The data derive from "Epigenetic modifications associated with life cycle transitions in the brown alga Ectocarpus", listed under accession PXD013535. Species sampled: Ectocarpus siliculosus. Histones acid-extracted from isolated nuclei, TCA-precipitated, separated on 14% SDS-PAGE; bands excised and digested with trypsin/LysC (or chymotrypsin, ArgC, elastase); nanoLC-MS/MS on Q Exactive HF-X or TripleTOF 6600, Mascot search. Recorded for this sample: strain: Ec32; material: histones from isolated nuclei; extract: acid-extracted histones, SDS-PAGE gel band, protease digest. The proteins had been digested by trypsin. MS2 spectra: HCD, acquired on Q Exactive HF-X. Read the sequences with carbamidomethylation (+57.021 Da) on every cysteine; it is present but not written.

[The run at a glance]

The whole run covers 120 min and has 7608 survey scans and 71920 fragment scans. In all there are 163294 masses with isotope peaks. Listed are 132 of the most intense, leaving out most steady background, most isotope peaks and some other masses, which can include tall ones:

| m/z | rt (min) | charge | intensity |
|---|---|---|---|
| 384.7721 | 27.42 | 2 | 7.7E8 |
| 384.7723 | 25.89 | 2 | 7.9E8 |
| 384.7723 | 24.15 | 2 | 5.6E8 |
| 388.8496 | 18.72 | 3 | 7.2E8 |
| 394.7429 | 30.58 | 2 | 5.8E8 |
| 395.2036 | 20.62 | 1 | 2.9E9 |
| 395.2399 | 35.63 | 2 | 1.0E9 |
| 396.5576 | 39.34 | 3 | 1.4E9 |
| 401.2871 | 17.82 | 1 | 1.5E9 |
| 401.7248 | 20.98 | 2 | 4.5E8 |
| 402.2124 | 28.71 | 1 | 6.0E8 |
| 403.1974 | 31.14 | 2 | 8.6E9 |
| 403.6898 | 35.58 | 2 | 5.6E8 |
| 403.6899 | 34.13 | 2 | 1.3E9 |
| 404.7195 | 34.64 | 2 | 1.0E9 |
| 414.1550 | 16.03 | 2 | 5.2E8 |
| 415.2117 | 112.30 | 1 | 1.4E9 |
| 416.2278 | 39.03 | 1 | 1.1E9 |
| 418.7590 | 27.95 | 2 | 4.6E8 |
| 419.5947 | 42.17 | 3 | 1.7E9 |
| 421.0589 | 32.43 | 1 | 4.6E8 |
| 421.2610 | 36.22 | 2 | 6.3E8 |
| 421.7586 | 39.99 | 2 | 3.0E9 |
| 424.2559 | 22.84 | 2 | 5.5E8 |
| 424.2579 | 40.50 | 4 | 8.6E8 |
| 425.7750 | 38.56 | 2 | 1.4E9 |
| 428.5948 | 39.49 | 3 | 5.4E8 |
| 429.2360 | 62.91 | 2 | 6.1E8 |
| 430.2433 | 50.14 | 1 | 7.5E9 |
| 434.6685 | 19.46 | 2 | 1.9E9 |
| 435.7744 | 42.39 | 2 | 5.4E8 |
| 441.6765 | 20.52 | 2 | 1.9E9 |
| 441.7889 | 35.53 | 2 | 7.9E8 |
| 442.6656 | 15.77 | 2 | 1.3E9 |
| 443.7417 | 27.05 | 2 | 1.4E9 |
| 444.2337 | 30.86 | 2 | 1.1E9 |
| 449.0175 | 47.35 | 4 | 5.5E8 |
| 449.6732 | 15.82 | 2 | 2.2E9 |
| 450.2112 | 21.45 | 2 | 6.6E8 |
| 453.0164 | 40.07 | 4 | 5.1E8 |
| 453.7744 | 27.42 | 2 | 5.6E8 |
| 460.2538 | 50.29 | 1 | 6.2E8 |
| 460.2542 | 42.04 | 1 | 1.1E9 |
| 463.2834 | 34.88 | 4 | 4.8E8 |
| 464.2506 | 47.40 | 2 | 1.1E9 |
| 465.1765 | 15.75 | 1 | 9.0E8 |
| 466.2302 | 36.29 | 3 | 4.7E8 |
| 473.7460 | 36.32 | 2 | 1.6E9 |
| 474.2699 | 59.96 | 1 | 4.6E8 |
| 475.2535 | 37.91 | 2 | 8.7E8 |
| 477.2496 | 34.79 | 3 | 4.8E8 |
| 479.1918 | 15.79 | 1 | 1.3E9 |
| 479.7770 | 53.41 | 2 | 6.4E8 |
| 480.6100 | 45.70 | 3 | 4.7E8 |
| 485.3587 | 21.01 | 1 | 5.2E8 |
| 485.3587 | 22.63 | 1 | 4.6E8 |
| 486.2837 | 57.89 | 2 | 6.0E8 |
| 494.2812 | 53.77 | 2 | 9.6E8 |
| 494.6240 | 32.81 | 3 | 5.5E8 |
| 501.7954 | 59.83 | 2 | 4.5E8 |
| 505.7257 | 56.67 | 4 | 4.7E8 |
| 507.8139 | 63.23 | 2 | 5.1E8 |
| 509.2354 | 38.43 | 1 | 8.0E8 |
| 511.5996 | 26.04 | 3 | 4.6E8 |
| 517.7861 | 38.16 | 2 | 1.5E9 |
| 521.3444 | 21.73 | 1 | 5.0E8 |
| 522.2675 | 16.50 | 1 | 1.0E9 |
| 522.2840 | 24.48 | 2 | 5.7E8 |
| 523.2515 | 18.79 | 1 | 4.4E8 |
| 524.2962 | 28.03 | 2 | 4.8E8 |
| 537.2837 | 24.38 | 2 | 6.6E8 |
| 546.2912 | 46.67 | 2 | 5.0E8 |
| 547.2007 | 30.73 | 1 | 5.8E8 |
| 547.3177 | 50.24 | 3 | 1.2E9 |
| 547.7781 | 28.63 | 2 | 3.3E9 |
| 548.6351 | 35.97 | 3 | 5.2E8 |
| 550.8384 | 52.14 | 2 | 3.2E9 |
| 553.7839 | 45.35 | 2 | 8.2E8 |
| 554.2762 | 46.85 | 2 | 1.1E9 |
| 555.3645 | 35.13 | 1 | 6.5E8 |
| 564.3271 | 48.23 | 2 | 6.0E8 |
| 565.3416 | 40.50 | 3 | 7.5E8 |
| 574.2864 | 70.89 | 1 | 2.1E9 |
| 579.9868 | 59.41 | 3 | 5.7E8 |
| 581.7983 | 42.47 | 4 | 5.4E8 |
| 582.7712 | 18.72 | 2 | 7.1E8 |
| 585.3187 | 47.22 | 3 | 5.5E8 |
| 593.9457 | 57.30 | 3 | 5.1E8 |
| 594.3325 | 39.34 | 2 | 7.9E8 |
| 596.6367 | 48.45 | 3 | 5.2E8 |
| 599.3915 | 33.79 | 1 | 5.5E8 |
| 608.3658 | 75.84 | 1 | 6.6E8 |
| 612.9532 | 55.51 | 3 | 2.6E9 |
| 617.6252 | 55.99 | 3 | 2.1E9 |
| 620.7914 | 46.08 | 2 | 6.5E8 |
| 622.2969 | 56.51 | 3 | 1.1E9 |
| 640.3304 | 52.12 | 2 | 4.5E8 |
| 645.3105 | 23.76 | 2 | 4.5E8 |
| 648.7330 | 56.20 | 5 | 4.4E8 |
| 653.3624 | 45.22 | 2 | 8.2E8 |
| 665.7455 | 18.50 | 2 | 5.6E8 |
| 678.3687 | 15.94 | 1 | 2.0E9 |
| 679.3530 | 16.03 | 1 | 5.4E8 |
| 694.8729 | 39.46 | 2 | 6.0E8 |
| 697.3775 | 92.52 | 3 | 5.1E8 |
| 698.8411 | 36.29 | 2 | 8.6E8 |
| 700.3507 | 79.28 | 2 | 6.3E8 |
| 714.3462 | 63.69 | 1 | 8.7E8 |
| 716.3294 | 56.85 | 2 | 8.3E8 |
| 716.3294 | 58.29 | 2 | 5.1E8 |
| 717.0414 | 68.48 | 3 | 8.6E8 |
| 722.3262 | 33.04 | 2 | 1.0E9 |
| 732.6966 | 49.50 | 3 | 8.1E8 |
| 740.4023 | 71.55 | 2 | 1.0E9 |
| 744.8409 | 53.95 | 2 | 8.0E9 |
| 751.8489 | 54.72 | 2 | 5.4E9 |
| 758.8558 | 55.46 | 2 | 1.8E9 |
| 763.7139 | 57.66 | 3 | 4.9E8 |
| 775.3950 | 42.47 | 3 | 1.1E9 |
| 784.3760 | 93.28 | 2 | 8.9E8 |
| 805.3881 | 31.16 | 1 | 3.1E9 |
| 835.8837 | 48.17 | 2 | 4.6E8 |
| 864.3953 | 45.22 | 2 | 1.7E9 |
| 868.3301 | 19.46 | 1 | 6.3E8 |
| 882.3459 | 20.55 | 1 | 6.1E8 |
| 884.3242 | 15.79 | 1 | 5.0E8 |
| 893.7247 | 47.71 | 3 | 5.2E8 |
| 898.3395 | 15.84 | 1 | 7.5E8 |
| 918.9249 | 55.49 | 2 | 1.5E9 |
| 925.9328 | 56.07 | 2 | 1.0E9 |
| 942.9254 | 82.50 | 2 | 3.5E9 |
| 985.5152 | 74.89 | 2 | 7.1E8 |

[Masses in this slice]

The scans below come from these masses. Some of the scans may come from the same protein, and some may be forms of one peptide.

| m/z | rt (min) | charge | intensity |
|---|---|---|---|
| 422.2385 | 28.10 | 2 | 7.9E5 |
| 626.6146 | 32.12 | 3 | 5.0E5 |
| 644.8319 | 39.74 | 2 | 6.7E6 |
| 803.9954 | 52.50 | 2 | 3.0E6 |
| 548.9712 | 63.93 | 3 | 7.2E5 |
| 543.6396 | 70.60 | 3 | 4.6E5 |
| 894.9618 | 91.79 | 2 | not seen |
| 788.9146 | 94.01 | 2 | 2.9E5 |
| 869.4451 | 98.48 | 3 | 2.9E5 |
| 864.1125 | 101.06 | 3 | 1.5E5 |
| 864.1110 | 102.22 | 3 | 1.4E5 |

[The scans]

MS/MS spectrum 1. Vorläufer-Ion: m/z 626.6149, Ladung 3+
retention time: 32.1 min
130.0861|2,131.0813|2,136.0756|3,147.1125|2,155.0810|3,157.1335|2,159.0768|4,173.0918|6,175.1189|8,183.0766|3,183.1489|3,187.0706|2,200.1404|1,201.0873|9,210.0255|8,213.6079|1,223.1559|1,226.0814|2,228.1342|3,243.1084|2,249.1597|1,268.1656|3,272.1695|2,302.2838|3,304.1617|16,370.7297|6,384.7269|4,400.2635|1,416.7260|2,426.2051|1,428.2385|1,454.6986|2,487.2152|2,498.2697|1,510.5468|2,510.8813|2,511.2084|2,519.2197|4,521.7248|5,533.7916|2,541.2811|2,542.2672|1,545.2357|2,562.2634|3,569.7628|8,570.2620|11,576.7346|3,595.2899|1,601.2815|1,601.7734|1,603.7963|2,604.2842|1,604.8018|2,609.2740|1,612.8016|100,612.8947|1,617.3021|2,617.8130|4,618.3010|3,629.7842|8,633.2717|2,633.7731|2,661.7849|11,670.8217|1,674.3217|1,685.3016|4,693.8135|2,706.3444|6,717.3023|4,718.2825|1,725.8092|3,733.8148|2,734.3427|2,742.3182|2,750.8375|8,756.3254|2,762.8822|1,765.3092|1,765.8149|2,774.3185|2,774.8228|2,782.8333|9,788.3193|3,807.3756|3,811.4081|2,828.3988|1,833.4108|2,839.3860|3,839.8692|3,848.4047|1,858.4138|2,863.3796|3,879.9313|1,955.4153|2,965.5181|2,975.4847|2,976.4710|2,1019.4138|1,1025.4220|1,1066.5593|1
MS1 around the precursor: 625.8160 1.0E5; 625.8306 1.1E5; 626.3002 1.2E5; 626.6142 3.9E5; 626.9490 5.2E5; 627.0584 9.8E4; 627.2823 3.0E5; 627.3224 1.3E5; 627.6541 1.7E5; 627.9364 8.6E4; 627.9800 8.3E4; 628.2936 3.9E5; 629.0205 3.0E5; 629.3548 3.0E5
Rank 1: EAINQGLDEEM[Oxidation]GRDER (confidence 99%)
Fragment matches: 173.0918 a2, 175.1189 y1, 183.0766 b2-H2O, 201.0873 b2, 304.1617 y2, 454.6986 y7 2+, 519.2197 y8 2+, 576.7346 y9 2+, 595.2899 b6-H2O, 629.7842 y11-CH4SO 2+, 633.2717 y10 2+, 633.7731 y10 2+ 13C, 661.7849 y11 2+, 693.8135 y12-CH4SO 2+, 717.3023 y12-NH3 2+, 725.8092 y12 2+, 750.8375 y13-CH4SO 2+, 774.3185 y13-NH3 2+, 774.8228 y13-NH3 2+ 13C, 782.8333 y13 2+, 807.3756 y14-CH4SO 2+, 839.3860 y14 2+, 1019.4138 y8-H2O

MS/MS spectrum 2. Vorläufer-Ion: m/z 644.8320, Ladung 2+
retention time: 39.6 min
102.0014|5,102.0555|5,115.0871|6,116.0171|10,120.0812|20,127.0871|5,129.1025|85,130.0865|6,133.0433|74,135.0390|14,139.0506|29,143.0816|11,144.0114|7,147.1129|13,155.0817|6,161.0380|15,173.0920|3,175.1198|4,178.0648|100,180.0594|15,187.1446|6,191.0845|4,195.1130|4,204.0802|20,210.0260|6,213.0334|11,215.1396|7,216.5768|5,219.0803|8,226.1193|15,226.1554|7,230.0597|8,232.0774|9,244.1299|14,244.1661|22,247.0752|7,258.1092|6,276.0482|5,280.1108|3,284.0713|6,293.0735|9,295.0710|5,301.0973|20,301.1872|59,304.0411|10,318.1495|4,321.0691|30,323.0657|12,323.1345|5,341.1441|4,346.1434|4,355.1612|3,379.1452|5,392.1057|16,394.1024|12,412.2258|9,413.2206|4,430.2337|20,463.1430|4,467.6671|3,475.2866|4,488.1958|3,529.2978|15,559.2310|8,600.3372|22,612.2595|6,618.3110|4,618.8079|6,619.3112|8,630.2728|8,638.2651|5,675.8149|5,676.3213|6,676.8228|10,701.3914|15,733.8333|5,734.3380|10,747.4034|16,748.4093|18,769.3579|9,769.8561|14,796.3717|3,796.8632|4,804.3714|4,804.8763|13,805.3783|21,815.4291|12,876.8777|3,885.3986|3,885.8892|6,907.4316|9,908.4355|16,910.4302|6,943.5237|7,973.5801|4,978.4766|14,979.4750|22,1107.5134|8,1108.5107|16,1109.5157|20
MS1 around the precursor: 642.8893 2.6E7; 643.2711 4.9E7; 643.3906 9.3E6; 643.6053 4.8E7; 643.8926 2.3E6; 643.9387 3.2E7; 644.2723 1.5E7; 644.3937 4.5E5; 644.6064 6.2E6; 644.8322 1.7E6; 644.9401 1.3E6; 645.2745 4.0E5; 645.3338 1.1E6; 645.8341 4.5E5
Rank 1: KDEADARAREK (confidence 30%)
Fragment matches: 102.0555 immonium E, 129.1025 y1-H2O, 130.0865 y1-NH3, 147.1129 y1, 226.1193 b2-H2O, 244.1299 b2, 355.1612 b3-H2O, 559.2310 b5, 612.2595 b6-H2O, 630.2728 b6, 769.3579 b7-NH3
Probable co-eluting peptide: CCAADDKEACFAVEGPK [z=3] - 244.1661 y2, 301.1872 y3, 321.0691 b2, 392.1057 b3, 463.1430 b4, 529.2978 y5, 600.3372 y6, 747.4034 y7, 907.4316 y8, 978.4766 y9, 1107.5134 y10

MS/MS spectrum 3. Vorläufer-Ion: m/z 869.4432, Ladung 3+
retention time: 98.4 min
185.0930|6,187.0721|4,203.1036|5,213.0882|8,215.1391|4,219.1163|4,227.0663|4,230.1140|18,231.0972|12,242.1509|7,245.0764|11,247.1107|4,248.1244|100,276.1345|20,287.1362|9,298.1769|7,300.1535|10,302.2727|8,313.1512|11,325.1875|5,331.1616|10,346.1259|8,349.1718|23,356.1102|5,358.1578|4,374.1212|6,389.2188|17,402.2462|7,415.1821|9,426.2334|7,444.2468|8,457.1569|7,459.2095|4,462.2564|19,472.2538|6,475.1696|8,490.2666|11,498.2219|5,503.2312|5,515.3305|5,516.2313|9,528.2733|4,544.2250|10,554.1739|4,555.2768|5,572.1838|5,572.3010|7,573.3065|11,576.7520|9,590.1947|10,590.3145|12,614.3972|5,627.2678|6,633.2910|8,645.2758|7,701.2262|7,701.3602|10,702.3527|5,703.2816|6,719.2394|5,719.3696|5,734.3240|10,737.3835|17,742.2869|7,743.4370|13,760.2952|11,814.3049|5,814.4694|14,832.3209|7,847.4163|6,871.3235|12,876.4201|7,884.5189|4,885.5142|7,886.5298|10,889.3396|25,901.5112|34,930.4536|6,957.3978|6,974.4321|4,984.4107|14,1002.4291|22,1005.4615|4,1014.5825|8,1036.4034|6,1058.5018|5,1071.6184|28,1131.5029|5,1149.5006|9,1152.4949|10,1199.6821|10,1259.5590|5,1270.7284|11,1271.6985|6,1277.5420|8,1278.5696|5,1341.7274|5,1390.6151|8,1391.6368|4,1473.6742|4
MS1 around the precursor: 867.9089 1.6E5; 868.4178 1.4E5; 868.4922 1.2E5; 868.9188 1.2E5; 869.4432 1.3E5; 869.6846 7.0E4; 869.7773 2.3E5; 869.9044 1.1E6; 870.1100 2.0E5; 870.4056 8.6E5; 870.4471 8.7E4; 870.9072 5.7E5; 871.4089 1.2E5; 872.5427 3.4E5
Rank 1: M[Oxidation]VGTSLEAAEM[Oxidation]LAAQGISAEVINLR (confidence 99%)
Fragment matches: 219.1163 a2, 247.1107 b2, 276.1345 a3, 402.2462 y3, 515.3305 y4, 614.3972 y5, 743.4370 y6, 814.4694 y7, 876.4201 b9, 901.5112 y8, 1005.4615 b10, 1014.5825 y9, 1071.6184 y10, 1152.4949 b11, 1199.6821 y11, 1270.7284 y12, 1341.7274 y13

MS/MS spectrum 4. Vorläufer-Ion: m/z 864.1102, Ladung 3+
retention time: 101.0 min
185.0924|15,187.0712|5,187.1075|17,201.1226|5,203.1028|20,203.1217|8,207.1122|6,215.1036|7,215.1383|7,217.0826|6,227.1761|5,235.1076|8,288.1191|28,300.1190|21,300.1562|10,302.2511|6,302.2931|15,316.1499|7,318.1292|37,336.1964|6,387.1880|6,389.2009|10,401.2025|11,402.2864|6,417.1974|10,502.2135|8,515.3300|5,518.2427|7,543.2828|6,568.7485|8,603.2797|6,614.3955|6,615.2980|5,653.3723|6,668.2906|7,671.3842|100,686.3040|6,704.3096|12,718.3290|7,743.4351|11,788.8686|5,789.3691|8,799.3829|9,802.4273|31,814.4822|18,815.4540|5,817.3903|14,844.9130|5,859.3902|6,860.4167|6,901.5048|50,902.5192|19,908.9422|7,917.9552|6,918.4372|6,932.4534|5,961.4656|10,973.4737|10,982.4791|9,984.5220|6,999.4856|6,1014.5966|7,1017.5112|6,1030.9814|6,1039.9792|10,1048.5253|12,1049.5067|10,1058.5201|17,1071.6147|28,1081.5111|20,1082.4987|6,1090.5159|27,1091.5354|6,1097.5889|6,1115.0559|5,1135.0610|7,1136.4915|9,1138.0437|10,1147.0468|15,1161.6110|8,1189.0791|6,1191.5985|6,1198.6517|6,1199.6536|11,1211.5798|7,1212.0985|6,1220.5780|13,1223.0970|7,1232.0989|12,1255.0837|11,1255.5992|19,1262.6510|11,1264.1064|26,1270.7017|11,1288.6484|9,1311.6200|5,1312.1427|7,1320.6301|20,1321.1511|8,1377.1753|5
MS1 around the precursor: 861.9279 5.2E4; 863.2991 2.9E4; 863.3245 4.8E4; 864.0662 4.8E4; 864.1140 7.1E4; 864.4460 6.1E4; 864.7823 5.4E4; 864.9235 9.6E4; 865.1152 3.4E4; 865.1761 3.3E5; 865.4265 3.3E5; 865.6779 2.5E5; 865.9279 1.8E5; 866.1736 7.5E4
Relative to scan 3, the neutral mass is about 16.00 Da lighter. Shared peaks include scan 3's y4, y5, y6, y7, y8, y9, y10 and y12. Moved by the same mass: that scan's b9 to 860.4167, b11 to 1136.4915.
Rank 1: MVGTSLEAAEM[Oxidation]LAAQGISAEVINLR (confidence 99%)
Fragment matches: 203.1217 a2, 288.1191 internal-SAE, 300.1562 internal-AEV, 387.1880 internal-SAEV, 401.2025 internal-SLEA, 515.3300 y4, 614.3955 y5, 671.3842 y13 2+, 743.4351 y6, 789.3691 b8, 814.4822 y7, 860.4167 b9, 901.5048 y8, 1014.5966 y9, 1071.6147 y10, 1136.4915 b11, 1199.6536 y11, 1270.7017 y12, 1320.6301 b13

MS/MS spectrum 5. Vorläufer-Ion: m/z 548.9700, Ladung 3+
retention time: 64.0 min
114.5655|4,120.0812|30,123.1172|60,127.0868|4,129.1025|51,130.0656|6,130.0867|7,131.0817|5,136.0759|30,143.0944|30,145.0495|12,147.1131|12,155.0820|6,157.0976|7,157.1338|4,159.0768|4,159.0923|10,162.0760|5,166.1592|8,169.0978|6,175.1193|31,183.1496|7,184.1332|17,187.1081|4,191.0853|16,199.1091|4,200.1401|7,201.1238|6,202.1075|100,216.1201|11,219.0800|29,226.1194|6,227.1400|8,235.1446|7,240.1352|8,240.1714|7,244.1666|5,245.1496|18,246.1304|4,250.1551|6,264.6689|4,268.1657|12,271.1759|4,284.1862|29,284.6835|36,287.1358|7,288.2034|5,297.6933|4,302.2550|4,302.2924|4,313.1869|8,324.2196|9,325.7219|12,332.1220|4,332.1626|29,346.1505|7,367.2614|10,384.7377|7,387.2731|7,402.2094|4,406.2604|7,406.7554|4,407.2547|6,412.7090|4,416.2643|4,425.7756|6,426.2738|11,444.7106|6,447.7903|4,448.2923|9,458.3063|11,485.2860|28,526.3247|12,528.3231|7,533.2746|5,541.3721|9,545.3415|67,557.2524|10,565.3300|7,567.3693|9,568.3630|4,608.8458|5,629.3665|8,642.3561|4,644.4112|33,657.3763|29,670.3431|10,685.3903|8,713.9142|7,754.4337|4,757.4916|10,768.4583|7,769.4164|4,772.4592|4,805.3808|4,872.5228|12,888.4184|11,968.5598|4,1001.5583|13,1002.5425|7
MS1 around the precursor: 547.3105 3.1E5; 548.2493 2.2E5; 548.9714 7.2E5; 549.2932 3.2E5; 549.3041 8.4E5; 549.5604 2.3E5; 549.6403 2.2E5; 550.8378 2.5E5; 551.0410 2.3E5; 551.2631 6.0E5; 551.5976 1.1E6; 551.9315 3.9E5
Rank 1: M[Oxidation]ALPSKEDIVSAVLR (confidence 99%)
Fragment matches: 155.0820 b2-CH4SO, 175.1193 y1, 191.0853 a2, 219.0800 b2, 268.1657 b3-CH4SO, 271.1759 y2-NH3, 288.2034 y2, 313.1869 internal-PSK, 332.1626 b3, 387.2731 y3, 426.2738 internal-LPSK, 444.7106 b8 2+, 458.3063 y4, 528.3231 y5-NH3, 545.3415 y5, 565.3300 y10 2+, 608.8458 y11 2+, 644.4112 y6, 657.3763 y12 2+, 670.3431 b13-H2O 2+, 713.9142 y13 2+, 757.4916 y7, 872.5228 y8, 888.4184 b8, 1001.5583 y9

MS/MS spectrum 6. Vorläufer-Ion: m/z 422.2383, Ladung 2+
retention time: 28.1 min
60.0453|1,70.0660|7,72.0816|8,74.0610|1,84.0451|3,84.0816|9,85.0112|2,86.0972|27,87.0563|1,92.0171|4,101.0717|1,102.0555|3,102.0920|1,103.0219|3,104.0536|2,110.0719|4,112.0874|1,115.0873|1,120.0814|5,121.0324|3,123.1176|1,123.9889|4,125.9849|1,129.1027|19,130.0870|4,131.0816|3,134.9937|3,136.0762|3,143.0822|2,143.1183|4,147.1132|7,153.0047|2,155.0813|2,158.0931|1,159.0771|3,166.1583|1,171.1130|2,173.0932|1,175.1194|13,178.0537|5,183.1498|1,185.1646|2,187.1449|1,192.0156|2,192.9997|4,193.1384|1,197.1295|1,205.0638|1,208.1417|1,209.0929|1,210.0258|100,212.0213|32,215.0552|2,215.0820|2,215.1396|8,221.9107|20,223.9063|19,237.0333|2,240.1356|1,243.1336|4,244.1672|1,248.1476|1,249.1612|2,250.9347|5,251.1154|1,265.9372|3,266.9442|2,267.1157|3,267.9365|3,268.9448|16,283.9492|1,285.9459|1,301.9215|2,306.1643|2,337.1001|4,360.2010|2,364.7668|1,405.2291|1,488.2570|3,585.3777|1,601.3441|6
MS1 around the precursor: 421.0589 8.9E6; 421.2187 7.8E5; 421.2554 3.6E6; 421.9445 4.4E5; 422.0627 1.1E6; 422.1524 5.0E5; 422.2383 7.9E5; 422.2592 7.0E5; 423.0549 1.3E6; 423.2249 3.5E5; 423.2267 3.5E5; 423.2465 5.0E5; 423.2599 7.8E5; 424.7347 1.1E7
Rank 1: LELQNAR (confidence 40%); alternatively LEIQNAR (confidence 40%)
These differ only by I and L, which have the same mass.
Fragment matches (first sequence): 84.0451 immonium E-H2O, 86.0972 immonium L/I, 87.0563 immonium N, 101.0717 immonium Q, 102.0555 immonium E, 112.0874 immonium R-NH3, 158.0931 y1-NH3, 175.1194 y1, 215.1396 a2, 243.1336 b2, 360.2010 y3, 488.2570 y4, 601.3441 y5

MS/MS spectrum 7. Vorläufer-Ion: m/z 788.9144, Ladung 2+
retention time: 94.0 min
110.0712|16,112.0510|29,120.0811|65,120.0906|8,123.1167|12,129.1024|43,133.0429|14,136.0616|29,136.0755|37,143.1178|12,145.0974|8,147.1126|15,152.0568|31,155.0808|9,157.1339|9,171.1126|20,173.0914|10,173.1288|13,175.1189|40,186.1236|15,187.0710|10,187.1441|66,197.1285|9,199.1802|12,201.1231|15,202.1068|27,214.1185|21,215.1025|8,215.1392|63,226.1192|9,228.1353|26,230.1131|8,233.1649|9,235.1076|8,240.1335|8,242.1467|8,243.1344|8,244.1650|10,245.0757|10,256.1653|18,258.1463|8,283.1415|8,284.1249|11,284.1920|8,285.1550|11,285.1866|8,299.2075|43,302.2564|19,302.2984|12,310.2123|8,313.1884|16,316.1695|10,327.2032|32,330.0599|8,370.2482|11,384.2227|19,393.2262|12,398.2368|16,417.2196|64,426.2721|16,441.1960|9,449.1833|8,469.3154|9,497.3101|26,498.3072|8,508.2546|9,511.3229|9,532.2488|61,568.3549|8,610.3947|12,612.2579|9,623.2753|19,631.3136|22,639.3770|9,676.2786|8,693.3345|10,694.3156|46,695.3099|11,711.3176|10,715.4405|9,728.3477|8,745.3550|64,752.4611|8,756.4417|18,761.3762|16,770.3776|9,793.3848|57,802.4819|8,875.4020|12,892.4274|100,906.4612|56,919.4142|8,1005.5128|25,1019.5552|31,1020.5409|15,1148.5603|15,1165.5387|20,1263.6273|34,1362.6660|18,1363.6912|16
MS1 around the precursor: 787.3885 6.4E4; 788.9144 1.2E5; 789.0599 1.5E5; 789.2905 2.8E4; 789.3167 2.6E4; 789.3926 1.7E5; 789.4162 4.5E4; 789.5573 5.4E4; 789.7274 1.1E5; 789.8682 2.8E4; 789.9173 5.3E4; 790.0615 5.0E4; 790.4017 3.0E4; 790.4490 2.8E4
Rank 1: TLVDELLVADDAFR (confidence 99%)
Fragment matches: 120.0811 immonium F, 175.1189 y1, 187.1441 a2, 197.1285 b2-H2O, 215.1392 b2, 393.2262 y3, 508.2546 y4, 623.2753 y5, 694.3156 y6, 793.3848 y7, 906.4612 y8, 1019.5552 y9, 1263.6273 y11, 1362.6660 y12
Probable co-eluting peptide: LGGVVAIAAATEM[Oxidation]CLFNVDGGQR [z=3] - 171.1126 b2, 228.1353 b3, 327.2032 b4, 417.2196 y4, 426.2721 b5, 497.3101 b6, 532.2488 y5, 610.3947 b7, 631.3136 y6, 745.3550 y7, 892.4274 y8, 1005.5128 y9, 1165.5387 y10

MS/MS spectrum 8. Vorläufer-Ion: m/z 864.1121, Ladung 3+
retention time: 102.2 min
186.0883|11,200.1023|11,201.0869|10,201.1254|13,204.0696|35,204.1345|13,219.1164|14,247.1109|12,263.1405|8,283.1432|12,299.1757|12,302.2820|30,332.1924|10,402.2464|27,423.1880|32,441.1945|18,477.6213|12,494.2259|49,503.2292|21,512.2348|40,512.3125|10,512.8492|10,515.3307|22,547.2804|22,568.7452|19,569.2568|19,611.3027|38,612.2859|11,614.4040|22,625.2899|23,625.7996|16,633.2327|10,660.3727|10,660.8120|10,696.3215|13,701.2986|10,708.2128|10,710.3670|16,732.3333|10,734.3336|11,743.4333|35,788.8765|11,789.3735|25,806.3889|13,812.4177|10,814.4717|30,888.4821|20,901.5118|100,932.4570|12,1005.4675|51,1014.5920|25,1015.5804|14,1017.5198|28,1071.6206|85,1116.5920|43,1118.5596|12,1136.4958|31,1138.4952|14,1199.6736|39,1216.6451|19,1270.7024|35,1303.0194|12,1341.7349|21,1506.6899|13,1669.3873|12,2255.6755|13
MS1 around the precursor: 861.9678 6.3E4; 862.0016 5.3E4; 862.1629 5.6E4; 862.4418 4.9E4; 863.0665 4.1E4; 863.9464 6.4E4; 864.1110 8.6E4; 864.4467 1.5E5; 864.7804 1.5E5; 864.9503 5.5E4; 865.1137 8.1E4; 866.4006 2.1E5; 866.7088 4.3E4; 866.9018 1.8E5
Same precursor as scan 4. A modification may sit on another residue here, which would move the fragments between the two sites. Shared peaks include scan 4's y5, y6, y7, y8, y9, y10, y11 and y12.
Rank 1: M[Oxidation]VGTSLEAAEMLAAQGISAEVINLR (confidence 99%)
Fragment matches: 219.1164 a2, 247.1109 b2, 402.2464 y3, 515.3307 y4, 614.4040 y5, 734.3336 b7, 743.4333 y6, 812.4177 b9-CH4SO, 814.4717 y7, 901.5118 y8, 1005.4675 b10, 1014.5920 y9, 1071.6206 y10, 1136.4958 b11, 1199.6736 y11, 1270.7024 y12, 1341.7349 y13

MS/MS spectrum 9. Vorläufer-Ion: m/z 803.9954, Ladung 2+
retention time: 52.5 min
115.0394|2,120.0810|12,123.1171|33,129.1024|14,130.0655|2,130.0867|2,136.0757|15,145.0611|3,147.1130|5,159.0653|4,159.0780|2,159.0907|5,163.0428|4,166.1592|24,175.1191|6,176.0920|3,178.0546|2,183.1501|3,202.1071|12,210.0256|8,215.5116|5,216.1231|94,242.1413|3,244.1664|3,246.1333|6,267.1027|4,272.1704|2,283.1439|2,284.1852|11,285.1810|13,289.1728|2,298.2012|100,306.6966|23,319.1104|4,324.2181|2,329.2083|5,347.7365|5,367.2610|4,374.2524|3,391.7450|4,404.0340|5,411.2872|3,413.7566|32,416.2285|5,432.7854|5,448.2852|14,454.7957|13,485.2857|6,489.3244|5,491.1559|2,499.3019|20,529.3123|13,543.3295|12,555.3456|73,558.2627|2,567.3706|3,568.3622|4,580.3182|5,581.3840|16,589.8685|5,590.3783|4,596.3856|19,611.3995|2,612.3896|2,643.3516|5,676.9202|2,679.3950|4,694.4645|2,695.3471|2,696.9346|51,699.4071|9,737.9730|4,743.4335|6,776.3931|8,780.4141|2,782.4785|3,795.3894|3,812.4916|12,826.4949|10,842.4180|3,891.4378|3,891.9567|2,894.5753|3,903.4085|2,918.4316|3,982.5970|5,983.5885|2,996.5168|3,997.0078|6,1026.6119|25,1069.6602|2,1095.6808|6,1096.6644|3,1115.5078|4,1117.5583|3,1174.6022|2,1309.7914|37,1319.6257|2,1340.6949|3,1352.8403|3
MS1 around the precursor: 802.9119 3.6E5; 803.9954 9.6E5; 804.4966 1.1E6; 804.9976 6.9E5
Rank 1: unknown

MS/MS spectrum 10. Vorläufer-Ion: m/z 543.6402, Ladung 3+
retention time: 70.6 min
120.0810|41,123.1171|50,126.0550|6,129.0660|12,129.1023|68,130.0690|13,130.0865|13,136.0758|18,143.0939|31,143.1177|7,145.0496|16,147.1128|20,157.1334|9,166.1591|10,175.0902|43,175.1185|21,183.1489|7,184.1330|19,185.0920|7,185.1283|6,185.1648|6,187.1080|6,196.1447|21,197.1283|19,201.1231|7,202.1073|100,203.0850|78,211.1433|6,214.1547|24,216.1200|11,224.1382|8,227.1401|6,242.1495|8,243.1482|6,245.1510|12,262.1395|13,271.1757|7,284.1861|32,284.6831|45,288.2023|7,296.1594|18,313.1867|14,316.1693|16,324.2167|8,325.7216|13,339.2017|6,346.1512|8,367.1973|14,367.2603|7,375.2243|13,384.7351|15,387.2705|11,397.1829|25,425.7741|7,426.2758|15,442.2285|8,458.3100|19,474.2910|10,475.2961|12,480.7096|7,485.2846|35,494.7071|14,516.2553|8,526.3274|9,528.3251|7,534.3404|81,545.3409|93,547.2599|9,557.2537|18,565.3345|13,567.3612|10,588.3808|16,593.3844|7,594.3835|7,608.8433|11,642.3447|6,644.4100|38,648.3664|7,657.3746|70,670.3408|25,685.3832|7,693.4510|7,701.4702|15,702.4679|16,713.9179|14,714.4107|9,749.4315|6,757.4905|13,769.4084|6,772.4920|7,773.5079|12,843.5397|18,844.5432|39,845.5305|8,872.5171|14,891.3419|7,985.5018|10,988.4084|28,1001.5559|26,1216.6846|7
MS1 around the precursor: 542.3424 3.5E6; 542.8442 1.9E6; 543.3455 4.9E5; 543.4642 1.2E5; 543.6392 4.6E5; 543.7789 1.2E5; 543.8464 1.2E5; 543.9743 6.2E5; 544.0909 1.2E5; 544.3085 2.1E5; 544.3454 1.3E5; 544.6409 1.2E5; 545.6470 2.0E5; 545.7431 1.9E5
Against scan 5, the neutral mass is about 15.99 Da lighter. Recurring here: that scan's y6, y7, y8, y9, y10 2+, y11 2+, y12 2+ and y13 2+. Moved by the same mass: that scan's b2 to 203.0850, b3 to 316.1693.
Rank 1: MALPSKEDIVSAVLR (confidence 99%)
Fragment matches: 175.0902 a2, 175.1185 y1, 203.0850 b2, 271.1757 y2-NH3, 288.2023 y2, 313.1867 internal-PSK, 316.1693 b3, 387.2705 y3, 442.2285 internal-PSKE, 458.3100 y4, 545.3409 y5, 557.2537 internal-PSKED, 565.3345 y10 2+, 608.8433 y11 2+, 644.4100 y6, 648.3664 y12-H2O 2+, 657.3746 y12 2+, 670.3408 internal-PSKEDI, 713.9179 y13 2+, 749.4315 y14 2+, 757.4905 y7, 872.5171 y8, 985.5018 b9, 1001.5559 y9, 1216.6846 y11

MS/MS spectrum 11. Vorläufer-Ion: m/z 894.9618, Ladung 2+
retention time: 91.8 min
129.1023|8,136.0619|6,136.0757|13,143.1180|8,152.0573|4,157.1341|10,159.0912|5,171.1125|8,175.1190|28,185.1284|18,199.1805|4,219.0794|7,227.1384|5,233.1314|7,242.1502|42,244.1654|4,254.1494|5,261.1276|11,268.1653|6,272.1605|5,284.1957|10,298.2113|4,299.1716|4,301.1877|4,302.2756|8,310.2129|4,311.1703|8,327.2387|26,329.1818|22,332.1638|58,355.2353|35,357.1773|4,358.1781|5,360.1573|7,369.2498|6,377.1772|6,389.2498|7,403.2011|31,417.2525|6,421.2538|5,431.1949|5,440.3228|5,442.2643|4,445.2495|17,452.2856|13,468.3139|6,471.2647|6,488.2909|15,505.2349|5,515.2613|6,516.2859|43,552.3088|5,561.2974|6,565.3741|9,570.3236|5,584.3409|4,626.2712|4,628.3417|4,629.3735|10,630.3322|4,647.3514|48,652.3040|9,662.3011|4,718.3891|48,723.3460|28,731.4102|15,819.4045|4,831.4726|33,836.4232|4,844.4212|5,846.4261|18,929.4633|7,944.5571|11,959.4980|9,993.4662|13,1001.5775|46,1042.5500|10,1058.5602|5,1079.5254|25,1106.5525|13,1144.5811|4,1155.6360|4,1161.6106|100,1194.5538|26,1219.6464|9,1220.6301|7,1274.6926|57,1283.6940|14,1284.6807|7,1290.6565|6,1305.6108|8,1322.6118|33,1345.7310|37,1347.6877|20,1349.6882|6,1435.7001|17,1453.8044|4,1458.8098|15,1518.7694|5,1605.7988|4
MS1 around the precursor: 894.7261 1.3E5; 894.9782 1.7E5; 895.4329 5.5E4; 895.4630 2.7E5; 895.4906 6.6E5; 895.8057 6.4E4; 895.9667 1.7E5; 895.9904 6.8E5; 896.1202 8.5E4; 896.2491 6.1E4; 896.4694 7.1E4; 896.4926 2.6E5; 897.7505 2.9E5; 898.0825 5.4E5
Rank 1: not identified
Seems to contain ions of: IAM[Oxidation]LAICGLIAPEFVR [z=2] - 175.1190 y1, 185.1284 b2, 332.1638 b3, 421.2538 y3, 445.2495 b4, 516.2859 b5, 629.3735 b6, 647.3514 y5, 718.3891 y6, 831.4726 y7, 846.4261 b8, 944.5571 y8, 1001.5775 y9, 1161.6106 y10, 1274.6926 y11, 1345.7310 y12, 1458.8098 y13

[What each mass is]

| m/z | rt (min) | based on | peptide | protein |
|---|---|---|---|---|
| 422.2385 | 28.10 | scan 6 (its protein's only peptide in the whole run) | LELQNAR (only a guess) | SAM domain-containing protein (D8LSX8), if the peptide is right (rests on one peptide) |
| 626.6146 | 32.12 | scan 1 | EAINQGLDEEM[Oxidation]GRDER | PDH |
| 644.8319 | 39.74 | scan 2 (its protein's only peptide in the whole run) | KDEADARAREK (only a guess) | WW domain-containing protein (D8LMB7), if the peptide is right (rests on one peptide) |
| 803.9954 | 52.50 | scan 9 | unlabelled | - |
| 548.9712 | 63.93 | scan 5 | M[Oxidation]ALPSKEDIVSAVLR | PDH |
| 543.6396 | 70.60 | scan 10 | MALPSKEDIVSAVLR | PDH |
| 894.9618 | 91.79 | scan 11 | unlabelled | - |
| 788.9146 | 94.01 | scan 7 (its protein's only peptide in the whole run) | TLVDELLVADDAFR | Similar to deoxynucleotidyltransferase, terminal, interacting protein 2, partial (D8LJ46) (rests on one peptide) |
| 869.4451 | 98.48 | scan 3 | M[Oxidation]VGTSLEAAEM[Oxidation]LAAQGISAEVINLR | PDH |
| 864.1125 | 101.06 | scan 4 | MVGTSLEAAEM[Oxidation]LAAQGISAEVINLR | PDH |
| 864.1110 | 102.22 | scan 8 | M[Oxidation]VGTSLEAAEMLAAQGISAEVINLR | PDH |

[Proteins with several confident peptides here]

- Scans 1, 3, 4, 5, 8 and 10: 3 peptides of Pyruvate dehydrogenase E1 component subunit beta (PDH, D8LIJ4). These scans cover residues 39-54, 247-271 and 342-356 of its 362 residues.